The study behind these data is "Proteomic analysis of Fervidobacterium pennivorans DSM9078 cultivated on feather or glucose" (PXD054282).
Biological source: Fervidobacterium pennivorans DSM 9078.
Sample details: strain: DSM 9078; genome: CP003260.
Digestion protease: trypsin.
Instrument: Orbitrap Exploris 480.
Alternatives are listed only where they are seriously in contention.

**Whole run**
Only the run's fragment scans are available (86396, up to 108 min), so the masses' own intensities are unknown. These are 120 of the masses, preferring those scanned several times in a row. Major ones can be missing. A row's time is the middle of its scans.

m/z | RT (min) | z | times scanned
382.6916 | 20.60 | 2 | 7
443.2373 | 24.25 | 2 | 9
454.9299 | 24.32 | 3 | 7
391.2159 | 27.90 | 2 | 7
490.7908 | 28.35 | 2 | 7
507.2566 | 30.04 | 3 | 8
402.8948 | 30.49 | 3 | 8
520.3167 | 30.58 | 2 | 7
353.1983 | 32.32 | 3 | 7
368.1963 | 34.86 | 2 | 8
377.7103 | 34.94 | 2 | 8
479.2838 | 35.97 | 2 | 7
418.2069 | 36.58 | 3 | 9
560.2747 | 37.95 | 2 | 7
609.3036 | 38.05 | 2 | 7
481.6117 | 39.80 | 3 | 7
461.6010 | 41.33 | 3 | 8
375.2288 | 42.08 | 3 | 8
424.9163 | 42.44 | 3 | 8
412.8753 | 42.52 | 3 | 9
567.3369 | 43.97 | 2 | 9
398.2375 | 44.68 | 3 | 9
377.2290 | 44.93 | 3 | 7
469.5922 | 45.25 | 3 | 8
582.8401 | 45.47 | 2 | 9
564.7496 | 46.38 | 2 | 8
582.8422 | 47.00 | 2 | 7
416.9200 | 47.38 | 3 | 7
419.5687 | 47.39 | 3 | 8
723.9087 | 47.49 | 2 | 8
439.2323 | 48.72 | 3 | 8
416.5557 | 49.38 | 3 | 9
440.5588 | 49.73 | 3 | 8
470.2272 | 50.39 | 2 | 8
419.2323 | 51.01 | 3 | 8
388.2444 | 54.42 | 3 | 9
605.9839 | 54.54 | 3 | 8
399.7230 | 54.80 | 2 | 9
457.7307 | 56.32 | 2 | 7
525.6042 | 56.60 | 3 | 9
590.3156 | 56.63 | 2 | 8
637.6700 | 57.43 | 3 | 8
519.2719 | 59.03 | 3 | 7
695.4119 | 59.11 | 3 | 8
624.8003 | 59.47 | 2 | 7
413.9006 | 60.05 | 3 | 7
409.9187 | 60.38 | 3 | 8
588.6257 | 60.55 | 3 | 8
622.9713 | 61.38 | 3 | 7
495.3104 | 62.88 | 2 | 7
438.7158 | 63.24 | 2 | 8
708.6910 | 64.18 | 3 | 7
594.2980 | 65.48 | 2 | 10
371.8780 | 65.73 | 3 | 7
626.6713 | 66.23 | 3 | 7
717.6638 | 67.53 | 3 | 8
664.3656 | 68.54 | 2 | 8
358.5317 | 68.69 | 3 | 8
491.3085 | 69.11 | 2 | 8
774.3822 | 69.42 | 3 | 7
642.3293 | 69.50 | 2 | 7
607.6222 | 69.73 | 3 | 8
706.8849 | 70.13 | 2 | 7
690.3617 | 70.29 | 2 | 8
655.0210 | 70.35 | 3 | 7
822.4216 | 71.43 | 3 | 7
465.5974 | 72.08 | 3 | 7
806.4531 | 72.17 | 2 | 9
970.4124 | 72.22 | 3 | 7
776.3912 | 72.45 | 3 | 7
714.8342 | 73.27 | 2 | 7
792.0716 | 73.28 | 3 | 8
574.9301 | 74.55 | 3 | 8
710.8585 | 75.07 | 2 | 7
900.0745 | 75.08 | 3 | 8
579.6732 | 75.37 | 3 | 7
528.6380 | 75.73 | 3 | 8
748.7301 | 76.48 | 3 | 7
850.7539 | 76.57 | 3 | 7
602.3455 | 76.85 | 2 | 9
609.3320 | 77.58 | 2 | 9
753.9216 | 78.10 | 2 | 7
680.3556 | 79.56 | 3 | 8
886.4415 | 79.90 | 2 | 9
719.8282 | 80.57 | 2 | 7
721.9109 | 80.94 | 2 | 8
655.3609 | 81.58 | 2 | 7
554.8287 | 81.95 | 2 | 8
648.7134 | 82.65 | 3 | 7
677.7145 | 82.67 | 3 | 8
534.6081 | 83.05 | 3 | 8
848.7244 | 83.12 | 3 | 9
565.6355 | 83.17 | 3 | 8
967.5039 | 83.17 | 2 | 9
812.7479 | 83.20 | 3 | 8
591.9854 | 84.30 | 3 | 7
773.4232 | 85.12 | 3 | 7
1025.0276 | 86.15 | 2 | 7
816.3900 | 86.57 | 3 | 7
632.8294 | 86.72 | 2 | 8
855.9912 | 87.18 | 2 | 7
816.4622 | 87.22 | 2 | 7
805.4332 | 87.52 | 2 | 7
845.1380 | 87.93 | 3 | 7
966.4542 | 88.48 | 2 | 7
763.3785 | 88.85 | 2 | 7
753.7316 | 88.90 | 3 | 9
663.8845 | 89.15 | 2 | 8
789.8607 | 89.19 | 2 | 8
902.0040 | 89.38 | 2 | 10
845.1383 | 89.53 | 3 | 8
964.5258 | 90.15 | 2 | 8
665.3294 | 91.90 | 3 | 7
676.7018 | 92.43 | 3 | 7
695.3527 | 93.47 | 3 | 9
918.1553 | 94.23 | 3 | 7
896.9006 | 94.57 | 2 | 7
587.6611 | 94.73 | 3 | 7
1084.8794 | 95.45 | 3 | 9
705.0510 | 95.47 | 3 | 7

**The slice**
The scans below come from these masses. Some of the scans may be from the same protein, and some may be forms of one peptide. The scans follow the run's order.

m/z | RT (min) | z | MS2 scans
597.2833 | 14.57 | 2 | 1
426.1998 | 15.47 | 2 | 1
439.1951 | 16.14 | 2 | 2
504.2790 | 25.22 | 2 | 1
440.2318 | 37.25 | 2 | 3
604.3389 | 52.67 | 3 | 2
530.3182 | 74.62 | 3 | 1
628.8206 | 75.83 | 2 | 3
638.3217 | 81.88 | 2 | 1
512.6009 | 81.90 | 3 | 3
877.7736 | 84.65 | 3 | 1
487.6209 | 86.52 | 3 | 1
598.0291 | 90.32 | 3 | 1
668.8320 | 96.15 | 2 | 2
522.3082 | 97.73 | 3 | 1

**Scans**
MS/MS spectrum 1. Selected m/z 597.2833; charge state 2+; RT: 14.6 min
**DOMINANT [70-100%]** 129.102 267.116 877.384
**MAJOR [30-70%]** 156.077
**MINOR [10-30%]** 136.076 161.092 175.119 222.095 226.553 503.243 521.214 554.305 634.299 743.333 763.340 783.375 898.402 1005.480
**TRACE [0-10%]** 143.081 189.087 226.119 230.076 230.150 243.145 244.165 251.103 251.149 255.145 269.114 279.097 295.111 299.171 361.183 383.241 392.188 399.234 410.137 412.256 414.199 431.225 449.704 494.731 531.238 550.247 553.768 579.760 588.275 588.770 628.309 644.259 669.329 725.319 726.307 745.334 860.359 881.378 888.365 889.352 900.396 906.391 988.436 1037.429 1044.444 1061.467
Likeliest peptide: STKNELC[Carbamidomethyl]GER
Match confidence: very high, 99%
Other contenders: none found
Source protein: Uncharacterized protein (Ferpe_1141, H9UCJ9)
Fragment assignments:
- y1, 175.119
- y3, 361.183
- y4, 521.214
- y5, 634.299
- y6, 763.340
- y7, 877.384
- y8, 1005.480
- y8^2+, 503.243
- y9^2+, 553.768
- b2, 189.087
- b4, 431.225
- y6-H2O, 745.334
- y7-NH3, 860.359
- y8-NH3^2+, 494.731
- b3-H2O, 299.171
- b4-NH3, 414.199
- a2, 161.092
- parent-H2O^2+, 588.275
- parent-NH3^2+, 588.770

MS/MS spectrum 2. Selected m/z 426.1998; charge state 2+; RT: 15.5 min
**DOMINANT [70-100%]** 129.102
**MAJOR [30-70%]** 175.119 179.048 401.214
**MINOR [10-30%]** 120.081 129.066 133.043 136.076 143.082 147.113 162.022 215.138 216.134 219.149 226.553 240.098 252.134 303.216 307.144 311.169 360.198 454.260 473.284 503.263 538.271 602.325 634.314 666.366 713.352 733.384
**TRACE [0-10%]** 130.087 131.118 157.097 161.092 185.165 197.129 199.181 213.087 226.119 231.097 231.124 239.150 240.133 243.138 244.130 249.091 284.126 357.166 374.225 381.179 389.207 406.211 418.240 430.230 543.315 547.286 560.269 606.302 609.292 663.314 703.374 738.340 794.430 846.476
Likeliest peptide: STKNELC[Carbamidomethyl]
Match confidence: low, 45%
Other contenders: something else - low, 55%
Source protein: Uncharacterized protein (Ferpe_1141, H9UCJ9), if the peptide is right
Fragment assignments:
- y1, 179.048
- y5, 663.314
- b5, 560.269
- a2, 161.092
- imm(C(cam)), 133.043

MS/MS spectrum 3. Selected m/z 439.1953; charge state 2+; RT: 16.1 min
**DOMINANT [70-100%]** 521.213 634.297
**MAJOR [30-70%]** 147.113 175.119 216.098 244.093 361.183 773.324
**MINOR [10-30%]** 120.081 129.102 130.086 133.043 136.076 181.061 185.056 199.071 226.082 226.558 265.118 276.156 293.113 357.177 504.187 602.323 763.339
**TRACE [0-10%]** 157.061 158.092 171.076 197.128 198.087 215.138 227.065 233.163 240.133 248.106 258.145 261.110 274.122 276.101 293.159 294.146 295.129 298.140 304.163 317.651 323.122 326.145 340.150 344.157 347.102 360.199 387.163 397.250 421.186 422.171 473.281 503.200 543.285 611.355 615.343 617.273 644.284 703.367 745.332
Compared with scan 1, this peptide measures about 316.18 Da lighter. Recurring here: that scan's y1, y3, y4, y5 and y6.
Likeliest peptide: NELC[Carbamidomethyl]GER
Match confidence: very high, 99%
Other contenders: none found
Source protein: Uncharacterized protein (Ferpe_1141, H9UCJ9)
Fragment assignments:
- y1, 175.119
- y2, 304.163
- y3, 361.183
- y4, 521.213
- y4^2+, 261.110
- y5, 634.297
- y5^2+, 317.651
- y6, 763.339
- b2, 244.093
- b3, 357.177
- y1-NH3, 158.092
- y3-NH3, 344.157
- y4-H2O, 503.200
- y4-NH3, 504.187
- y5-NH3, 617.273
- y6-H2O, 745.332
- b2-H2O, 226.082
- b2-NH3, 227.065
- b3-NH3, 340.150
- a2, 216.098
- internal LC[Carbamidomethyl], 274.122
- internal C[Carbamidomethyl]GE, 347.102
- imm(C(cam)), 133.043

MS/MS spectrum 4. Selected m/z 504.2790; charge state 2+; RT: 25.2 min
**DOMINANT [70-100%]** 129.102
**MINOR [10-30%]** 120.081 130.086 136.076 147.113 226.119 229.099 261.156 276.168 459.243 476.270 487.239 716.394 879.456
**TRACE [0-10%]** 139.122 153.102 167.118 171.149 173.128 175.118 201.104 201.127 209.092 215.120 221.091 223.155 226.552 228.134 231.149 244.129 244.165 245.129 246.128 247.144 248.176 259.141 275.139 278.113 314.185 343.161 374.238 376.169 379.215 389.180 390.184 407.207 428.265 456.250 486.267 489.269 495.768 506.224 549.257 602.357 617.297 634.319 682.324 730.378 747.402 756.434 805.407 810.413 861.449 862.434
Likeliest peptide: KYNLDINK
Match confidence: very high, 99%
Other contenders: none found
Source protein: Uncharacterized protein (Ferpe_1141, H9UCJ9)
Fragment assignments:
- y1, 147.113
- y2, 261.156
- y3, 374.238
- y4, 489.269
- y6, 716.394
- y7, 879.456
- b5, 634.319
- b6, 747.402
- b7, 861.449
- y1-H2O, 129.102
- y1-NH3, 130.086
- y2-NH3, 244.129
- y7-NH3, 862.434
- b2-NH3, 275.139
- b3-NH3, 389.180
- b5-NH3, 617.297
- b6-NH3, 730.378
- parent-NH3^2+, 495.768
- internal NLD, 343.161
- internal YNLD, 506.224
- imm(Y), 136.076

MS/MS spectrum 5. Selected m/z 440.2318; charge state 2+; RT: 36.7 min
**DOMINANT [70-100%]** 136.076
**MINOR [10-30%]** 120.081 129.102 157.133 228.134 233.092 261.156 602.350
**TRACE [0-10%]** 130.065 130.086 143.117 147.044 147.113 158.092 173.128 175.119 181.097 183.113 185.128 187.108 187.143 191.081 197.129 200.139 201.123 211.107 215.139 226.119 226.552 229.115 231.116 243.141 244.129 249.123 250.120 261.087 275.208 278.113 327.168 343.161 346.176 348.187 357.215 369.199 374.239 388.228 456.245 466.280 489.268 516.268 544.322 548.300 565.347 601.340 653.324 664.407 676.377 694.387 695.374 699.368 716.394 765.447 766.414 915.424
Compared with scan 4, this peptide measures about 128.09 Da lighter. Recurring here: that scan's y1, y2, y3, y4 and y6.
Likeliest peptide: YNLDINK
Match confidence: very high, 99%
Other contenders: none found
Source protein: Uncharacterized protein (Ferpe_1141, H9UCJ9)
Fragment assignments:
- y1, 147.113
- y2, 261.156
- y3, 374.239
- y4, 489.268
- y5, 602.350
- y6, 716.394
- b2, 278.113
- y1-H2O, 129.102
- y1-NH3, 130.086
- y2-NH3, 244.129
- y3-NH3, 357.215
- y6-NH3, 699.368
- b2-NH3, 261.087
- a2, 250.120
- internal NL-CO, 200.139
- internal NL, 228.134
- internal NLD, 343.161
- internal NLDI, 456.245
- imm(Y), 136.076

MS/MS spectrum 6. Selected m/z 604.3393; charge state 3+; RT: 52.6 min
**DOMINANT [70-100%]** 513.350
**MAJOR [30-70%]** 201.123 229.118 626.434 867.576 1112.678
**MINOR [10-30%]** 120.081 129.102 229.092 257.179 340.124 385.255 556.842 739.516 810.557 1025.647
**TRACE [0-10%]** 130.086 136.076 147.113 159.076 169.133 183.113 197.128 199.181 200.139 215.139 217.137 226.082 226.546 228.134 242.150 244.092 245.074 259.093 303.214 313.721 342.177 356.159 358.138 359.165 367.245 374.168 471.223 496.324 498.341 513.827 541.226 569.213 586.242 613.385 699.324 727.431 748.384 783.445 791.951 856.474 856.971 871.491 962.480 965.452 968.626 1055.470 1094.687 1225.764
Likeliest peptide: VEENNLSGTGAILPIRK
Match confidence: very high, 99%
Other contenders: none found
Source protein: Uncharacterized protein (Ferpe_1141, H9UCJ9)
Fragment assignments:
- y1, 147.113
- y2, 303.214
- y4, 513.350
- y4^2+, 257.179
- y5, 626.434
- y5^2+, 313.721
- y6, 739.516
- y7, 810.557
- y8, 867.576
- y9, 968.626
- y10, 1025.647
- y11, 1112.678
- y11^2+, 556.842
- y12, 1225.764
- y12^2+, 613.385
- y14^2+, 727.431
- y15^2+, 791.951
- y16^2+, 856.474
- b2, 229.118
- b5, 586.242
- b6, 699.324
- y1-H2O, 129.102
- y1-NH3, 130.086
- y3-NH3^2+, 200.139
- y4-NH3, 496.324
- b11-NH3, 1055.470
- a2, 201.123
- internal GT, 159.076
- internal EN-H2O, 226.082
- internal NL, 228.134
- internal NN, 229.092
- internal GAI, 242.150
- internal EN, 244.092
- internal EE, 259.093
- internal ENN-H2O, 340.124
- internal NNL, 342.177
- internal ENN, 358.138
- internal PIR, 367.245
- internal ENNL, 471.223
- y16^2+ isotope, 856.971

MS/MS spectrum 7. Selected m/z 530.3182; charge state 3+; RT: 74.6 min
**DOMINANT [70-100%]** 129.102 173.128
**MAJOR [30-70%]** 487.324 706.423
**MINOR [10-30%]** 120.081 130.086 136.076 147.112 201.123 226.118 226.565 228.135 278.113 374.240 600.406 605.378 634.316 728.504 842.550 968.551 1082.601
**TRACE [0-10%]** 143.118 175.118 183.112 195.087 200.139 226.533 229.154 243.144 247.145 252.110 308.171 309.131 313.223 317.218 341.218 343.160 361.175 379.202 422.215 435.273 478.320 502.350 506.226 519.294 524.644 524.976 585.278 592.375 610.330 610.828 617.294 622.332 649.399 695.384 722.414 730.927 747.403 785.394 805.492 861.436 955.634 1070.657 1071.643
Against scan 4, the neutral mass is about 581.39 Da heavier. Recurring here: scan 4's b5, b6, b7 and y1. Moved by the same mass: scan 4's y2 to 842.550 (y8 here), y3 to 955.634 (y9 here), y4 to 1070.657 (y10 here).
Likeliest peptide: KYNLDINKLLGGLK
Match confidence: very high, 99%
Other contenders: none found
Source protein: Uncharacterized protein (Ferpe_1141, H9UCJ9)
Fragment assignments:
- y1, 147.112
- y3, 317.218
- y4, 374.240
- y5, 487.324
- y6, 600.406
- y7, 728.504
- y8, 842.550
- y9, 955.634
- y9^2+, 478.320
- y10, 1070.657
- y11^2+, 592.375
- y12^2+, 649.399
- y13^2+, 730.927
- b4, 519.294
- b5, 634.316
- b6, 747.403
- b7, 861.436
- y1-H2O, 129.102
- y1-NH3, 130.086
- y13-NH3^2+, 722.414
- b5-NH3, 617.294
- b7-H2O^2+, 422.215
- parent-NH3^3+, 524.644
- internal LGG, 228.135
- internal LLGG, 341.218
- internal NLD, 343.160
- internal YNLD, 506.226
- imm(Y), 136.076
- parent-NH3^3+ isotope, 524.976
Apparently also in the isolation window: TVLGHNYVTGLFLR (3+, m/z 530.63): y1 175.118, b2 201.123, y3 435.273, y5 605.378, b6 622.332, y6 706.423, b7 785.394, y7 805.492, y8 968.551, y9 1082.601

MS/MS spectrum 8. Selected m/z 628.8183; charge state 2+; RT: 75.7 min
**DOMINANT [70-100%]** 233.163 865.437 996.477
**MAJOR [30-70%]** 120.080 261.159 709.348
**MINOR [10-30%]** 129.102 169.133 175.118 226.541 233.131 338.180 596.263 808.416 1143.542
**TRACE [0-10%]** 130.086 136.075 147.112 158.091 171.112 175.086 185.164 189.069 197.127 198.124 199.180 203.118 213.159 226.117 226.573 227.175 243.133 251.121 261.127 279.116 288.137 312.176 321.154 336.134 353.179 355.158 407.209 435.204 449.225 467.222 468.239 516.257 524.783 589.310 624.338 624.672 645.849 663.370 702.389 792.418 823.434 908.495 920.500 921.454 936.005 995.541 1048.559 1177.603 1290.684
Likeliest peptide: IFMGVIEEYR
Match confidence: very high, 99%
Other contenders: none found
Source protein: Uncharacterized protein (Ferpe_1141, H9UCJ9)
Fragment assignments:
- y1, 175.118
- y2, 338.180
- y3, 467.222
- y4, 596.263
- y5, 709.348
- y6, 808.416
- y7, 865.437
- y8, 996.477
- y9, 1143.542
- b2, 261.159
- y1-NH3, 158.091
- y2-NH3, 321.154
- a2, 233.163
- internal VI-CO, 185.164
- internal MG, 189.069
- internal VI, 213.159
- internal IE, 243.133
- internal FM-CO, 251.121
- internal FM, 279.116
- internal MGV, 288.137
- internal FMG, 336.134
- internal FMGV, 435.204
- imm(F), 120.080
- imm(Y), 136.075

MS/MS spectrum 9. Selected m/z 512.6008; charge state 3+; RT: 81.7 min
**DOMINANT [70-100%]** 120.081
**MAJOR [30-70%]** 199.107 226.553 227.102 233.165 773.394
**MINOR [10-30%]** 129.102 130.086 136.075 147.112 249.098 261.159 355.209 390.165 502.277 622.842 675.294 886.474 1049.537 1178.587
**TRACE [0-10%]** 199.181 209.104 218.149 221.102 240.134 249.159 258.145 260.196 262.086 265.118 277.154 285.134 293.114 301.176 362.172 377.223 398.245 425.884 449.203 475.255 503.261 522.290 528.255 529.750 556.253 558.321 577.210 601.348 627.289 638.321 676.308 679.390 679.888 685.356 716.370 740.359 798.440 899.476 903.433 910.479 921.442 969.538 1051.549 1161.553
Likeliest peptide: LFPEYLGDVFHAK
Match confidence: very high, 99%
Other contenders: none found
Source protein: Uncharacterized protein (Ferpe_1141, H9UCJ9)
Fragment assignments:
- y1, 147.112
- y2, 218.149
- y3, 355.209
- y4, 502.277
- y5, 601.348
- y5^2+, 301.176
- y6, 716.370
- y7, 773.394
- y8, 886.474
- y9, 1049.537
- y10, 1178.587
- y11^2+, 638.321
- y11^3+, 425.884
- b2, 261.159
- y1-H2O, 129.102
- y1-NH3, 130.086
- y10-NH3, 1161.553
- a2, 233.165
- internal PE-CO, 199.107
- internal HA, 209.104
- internal PE, 227.102
- internal YL-CO, 249.159
- internal EY-CO, 265.118
- internal YL, 277.154
- internal FH, 285.134
- internal EY, 293.114
- internal DVF, 362.172
- internal PEY, 390.165
- internal YLGD, 449.203
- internal PEYLGD, 675.294
- imm(F), 120.081
- imm(Y), 136.075

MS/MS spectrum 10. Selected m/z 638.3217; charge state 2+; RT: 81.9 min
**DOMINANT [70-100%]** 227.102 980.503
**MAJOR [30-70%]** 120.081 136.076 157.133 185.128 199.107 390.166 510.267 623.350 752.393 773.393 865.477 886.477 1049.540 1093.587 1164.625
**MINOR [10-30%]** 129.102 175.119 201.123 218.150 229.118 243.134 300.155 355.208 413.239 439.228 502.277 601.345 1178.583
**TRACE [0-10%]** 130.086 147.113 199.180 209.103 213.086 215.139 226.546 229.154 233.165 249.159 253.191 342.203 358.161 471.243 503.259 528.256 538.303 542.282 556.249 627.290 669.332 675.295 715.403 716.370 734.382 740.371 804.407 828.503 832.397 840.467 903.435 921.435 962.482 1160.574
Against scan 9, the neutral mass is about 260.15 Da lighter. Shared peaks include scan 9's y3, y4, y5, y6, y7, y8, y9 and y10.
Likeliest peptide: PEYLGDVFHAK
Match confidence: very high, 99%
Other contenders: none found
Source protein: Uncharacterized protein (Ferpe_1141, H9UCJ9)
Fragment assignments:
- y1, 147.113
- y2, 218.150
- y3, 355.208
- y4, 502.277
- y5, 601.345
- y6, 716.370
- y7, 773.393
- y8, 886.477
- y9, 1049.540
- y10, 1178.583
- b2, 227.102
- b3, 390.166
- b6, 675.295
- b8, 921.435
- y1-H2O, 129.102
- y1-NH3, 130.086
- y2-NH3, 201.123
- y10-H2O, 1160.574
- a2, 199.107
- imm(F), 120.081
- imm(Y), 136.076

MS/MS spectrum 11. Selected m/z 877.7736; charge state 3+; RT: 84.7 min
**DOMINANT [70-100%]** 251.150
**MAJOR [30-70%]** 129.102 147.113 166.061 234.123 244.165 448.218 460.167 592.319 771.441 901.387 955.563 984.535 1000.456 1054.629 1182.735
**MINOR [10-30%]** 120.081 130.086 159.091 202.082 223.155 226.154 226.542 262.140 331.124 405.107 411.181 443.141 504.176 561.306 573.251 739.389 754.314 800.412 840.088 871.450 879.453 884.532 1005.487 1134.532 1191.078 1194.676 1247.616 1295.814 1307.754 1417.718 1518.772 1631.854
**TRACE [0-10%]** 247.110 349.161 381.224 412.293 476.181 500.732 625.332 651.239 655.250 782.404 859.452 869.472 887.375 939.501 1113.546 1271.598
Likeliest peptide: LHC[Carbamidomethyl]EDVFVITGILEEHFPNHPK
Match confidence: very high, 99%
Other contenders: none found
Source protein: Uncharacterized protein (Ferpe_1141, H9UCJ9)
Fragment assignments:
- y1, 147.113
- y2, 244.165
- y3, 381.224
- y5, 592.319
- y6, 739.389
- y8, 1005.487
- y9, 1134.532
- y10, 1247.616
- y12, 1417.718
- y13, 1518.772
- y14, 1631.854
- y16^2+, 939.501
- y20^2+, 1191.078
- b2, 251.150
- b3, 411.181
- b5, 655.250
- b6, 754.314
- b7, 901.387
- b8, 1000.456
- b8^2+, 500.732
- b9, 1113.546
- b11, 1271.598
- y1-H2O, 129.102
- y1-NH3, 130.086
- y2-H2O, 226.154
- a2, 223.155
- internal PNH, 349.161
- internal C[Carbamidomethyl]ED, 405.107
- internal C[Carbamidomethyl]EDV, 504.176
- imm(F), 120.081
Apparently also in the isolation window: SNEEIKVALPLIWDK (2+, m/z 877.99): b2 202.082, y2 262.140, b3 331.124, y3 448.218, b4 460.167, y4 561.306, b5 573.251, y6 771.441, b7 800.412, b8 871.450, y8 955.563, b9 984.535, y9 1054.629, b11 1194.676, y11 1295.814, b12 1307.754

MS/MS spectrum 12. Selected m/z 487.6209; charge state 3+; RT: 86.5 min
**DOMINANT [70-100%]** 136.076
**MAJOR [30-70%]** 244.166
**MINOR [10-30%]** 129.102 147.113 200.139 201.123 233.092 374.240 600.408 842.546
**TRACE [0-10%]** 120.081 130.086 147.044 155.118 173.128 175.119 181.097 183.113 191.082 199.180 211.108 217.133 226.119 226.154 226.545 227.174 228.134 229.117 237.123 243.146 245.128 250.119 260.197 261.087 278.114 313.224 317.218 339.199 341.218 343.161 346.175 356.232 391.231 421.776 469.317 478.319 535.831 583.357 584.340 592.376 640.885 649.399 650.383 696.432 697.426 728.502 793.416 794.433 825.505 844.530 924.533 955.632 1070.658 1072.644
Compared with scan 7, this peptide measures about 128.09 Da lighter. The peaks in common include that scan's y6, y7, y8, y9, y9^2+, y10, y11^2+ and y12^2+.
Likeliest peptide: YNLDINKLLGGLK
Match confidence: very high, 99%
Other contenders: none found
Source protein: Uncharacterized protein (Ferpe_1141, H9UCJ9)
Fragment assignments:
- y1, 147.113
- y2, 260.197
- y3, 317.218
- y4, 374.240
- y5^2+, 244.166
- y6, 600.408
- y7, 728.502
- y8, 842.546
- y8^2+, 421.776
- y9, 955.632
- y9^2+, 478.319
- y10, 1070.658
- y10^2+, 535.831
- y11^2+, 592.376
- y12^2+, 649.399
- b2, 278.114
- y1-H2O, 129.102
- y1-NH3, 130.086
- y4-H2O, 356.232
- y12-NH3^2+, 640.885
- b2-NH3, 261.087
- a2, 250.119
- internal LL-CO, 199.180
- internal NL-CO, 200.139
- internal LD-CO, 201.123
- internal LL, 227.174
- internal NL, 228.134
- internal LD, 229.117
- internal NK, 243.146
- internal LLGG, 341.218
- internal NLD, 343.161
- internal INKL, 469.317
- imm(Y), 136.076

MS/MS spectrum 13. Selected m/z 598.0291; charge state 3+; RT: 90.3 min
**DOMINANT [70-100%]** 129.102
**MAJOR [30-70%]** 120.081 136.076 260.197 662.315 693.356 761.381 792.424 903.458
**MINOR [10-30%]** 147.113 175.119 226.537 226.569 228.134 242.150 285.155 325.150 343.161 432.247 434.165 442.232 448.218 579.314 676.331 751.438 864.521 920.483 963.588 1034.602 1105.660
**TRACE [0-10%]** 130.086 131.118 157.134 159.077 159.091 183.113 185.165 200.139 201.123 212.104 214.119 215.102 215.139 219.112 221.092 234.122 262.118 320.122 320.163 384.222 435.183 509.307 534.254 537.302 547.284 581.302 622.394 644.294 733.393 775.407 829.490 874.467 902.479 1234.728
Likeliest peptide: VKFAIQAAVLELFSKK
Match confidence: high, 90%
Other contenders: none found
Source protein: Uncharacterized protein (Ferpe_1141, H9UCJ9)
Fragment assignments:
- y1, 147.113
- y4, 509.307
- y5, 622.394
- y6, 751.438
- y7, 864.521
- y8, 963.588
- y10, 1105.660
- b8, 829.490
- y1-H2O, 129.102
- y1-NH3, 130.086
- imm(F), 120.081

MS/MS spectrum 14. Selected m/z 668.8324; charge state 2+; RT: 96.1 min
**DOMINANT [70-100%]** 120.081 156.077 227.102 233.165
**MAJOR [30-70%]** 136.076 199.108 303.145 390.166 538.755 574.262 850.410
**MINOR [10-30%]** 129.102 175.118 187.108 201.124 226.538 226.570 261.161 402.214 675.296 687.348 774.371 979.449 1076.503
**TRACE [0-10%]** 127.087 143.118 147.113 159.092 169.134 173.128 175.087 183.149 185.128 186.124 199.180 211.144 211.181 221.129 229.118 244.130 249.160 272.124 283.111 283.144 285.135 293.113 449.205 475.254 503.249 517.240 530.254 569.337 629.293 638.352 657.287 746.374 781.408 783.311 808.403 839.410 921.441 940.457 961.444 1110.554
Against scan 9, this peptide measures about 199.13 Da lighter. The peaks in common include that scan's b2. Shifted by that mass: scan 9's y3 to 156.077 (y1 here), y4 to 303.145 (y2 here), y5 to 402.214 (y3 here), y6 to 517.240 (y4 here), y7 to 574.262 (y5 here).
Likeliest peptide: LFPEYLGDVFH
Match confidence: very high, 99%
Other contenders: none found
Source protein: Uncharacterized protein (Ferpe_1141, H9UCJ9)
Fragment assignments:
- y1, 156.077
- y2, 303.145
- y3, 402.214
- y4, 517.240
- y5, 574.262
- y6, 687.348
- y7, 850.410
- y8, 979.449
- y9, 1076.503
- y9^2+, 538.755
- b2, 261.161
- y2-H2O, 285.135
- y8-H2O, 961.444
- a2, 233.165
- internal PE-CO, 199.108
- internal PE, 227.102
- internal GDV, 272.124
- internal EY, 293.113
- internal PEY, 390.166
- internal YLGD, 449.205
- internal PEYL, 503.249
- internal PEYLGD, 675.296
- imm(F), 120.081
- imm(Y), 136.076

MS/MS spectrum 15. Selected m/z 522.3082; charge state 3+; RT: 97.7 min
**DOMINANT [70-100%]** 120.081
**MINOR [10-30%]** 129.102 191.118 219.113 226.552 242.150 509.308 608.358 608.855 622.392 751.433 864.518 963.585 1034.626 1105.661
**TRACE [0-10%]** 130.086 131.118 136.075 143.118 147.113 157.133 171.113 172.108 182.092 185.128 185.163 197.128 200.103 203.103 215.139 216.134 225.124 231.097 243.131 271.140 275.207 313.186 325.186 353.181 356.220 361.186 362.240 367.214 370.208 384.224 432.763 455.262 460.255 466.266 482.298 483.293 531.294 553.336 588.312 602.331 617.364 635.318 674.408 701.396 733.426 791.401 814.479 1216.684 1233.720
Relative to scan 13, the neutral mass is about 227.16 Da lighter. The peaks in common include that scan's y1, y4, y5, y6, y7, y8 and y10. Shifted by that mass: scan 13's b8 to 602.331 (b6 here).
Likeliest peptide: FAIQAAVLELFSKK
Match confidence: very high, 99%
Other contenders: none found
Source protein: Uncharacterized protein (Ferpe_1141, H9UCJ9)
Fragment assignments:
- y1, 147.113
- y2, 275.207
- y3, 362.240
- y4, 509.308
- y5, 622.392
- y6, 751.433
- y7, 864.518
- y7^2+, 432.763
- y8, 963.585
- y8^2+, 482.298
- y9, 1034.626
- y10, 1105.661
- y10^2+, 553.336
- y11, 1233.720
- y11^2+, 617.364
- b2, 219.113
- b4, 460.255
- b5, 531.294
- b6, 602.331
- b7, 701.396
- b8, 814.479
- y1-H2O, 129.102
- y1-NH3, 130.086
- y6-H2O, 733.426
- y6-H2O^2+, 367.214
- y11-NH3, 1216.684
- y11-H2O^2+, 608.358
- y11-NH3^2+, 608.855
- a2, 191.118
- internal AV-CO, 143.118
- internal AI-CO, 157.133
- internal AV, 171.113
- internal QA-CO, 172.108
- internal AI, 185.128
- internal QA, 200.103
- internal SK, 216.134
- internal IQ, 242.150
- internal QAA, 271.140
- internal AIQ, 313.186
- internal LEL, 356.220
- internal QAAV, 370.208
- internal AIQA, 384.224
- imm(F), 120.081

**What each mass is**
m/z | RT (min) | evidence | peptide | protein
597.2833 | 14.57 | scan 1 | STKNELC[Carbamidomethyl]GER | Uncharacterized protein (H9UCJ9)
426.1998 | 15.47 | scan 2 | STKNELC[Carbamidomethyl] (only a guess) | Uncharacterized protein (H9UCJ9), if the peptide is right
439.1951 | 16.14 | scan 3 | NELC[Carbamidomethyl]GER | Uncharacterized protein (H9UCJ9)
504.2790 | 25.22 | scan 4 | KYNLDINK | Uncharacterized protein (H9UCJ9)
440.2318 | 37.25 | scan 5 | YNLDINK | Uncharacterized protein (H9UCJ9)
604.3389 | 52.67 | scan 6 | VEENNLSGTGAILPIRK | Uncharacterized protein (H9UCJ9)
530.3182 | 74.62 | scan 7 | KYNLDINKLLGGLK | Uncharacterized protein (H9UCJ9)
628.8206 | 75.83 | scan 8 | IFMGVIEEYR | Uncharacterized protein (H9UCJ9)
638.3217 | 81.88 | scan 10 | PEYLGDVFHAK | Uncharacterized protein (H9UCJ9)
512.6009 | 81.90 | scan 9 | LFPEYLGDVFHAK | Uncharacterized protein (H9UCJ9)
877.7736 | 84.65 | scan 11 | LHC[Carbamidomethyl]EDVFVITGILEEHFPNHPK | Uncharacterized protein (H9UCJ9)
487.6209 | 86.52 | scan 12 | YNLDINKLLGGLK | Uncharacterized protein (H9UCJ9)
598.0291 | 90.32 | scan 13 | VKFAIQAAVLELFSKK | Uncharacterized protein (H9UCJ9)
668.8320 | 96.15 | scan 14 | LFPEYLGDVFH | Uncharacterized protein (H9UCJ9)
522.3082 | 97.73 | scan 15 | FAIQAAVLELFSKK | Uncharacterized protein (H9UCJ9)

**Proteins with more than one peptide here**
- Scans 1, 3, 4, 5, 6, 7, 8, 9, 10, 11, 12, 13, 14 and 15: 14 peptides of Uncharacterized protein (Ferpe_1141, H9UCJ9). These scans cover residues 20-36, 43-52 and 58-131 of its 177 residues. Scan 2 may belong here too.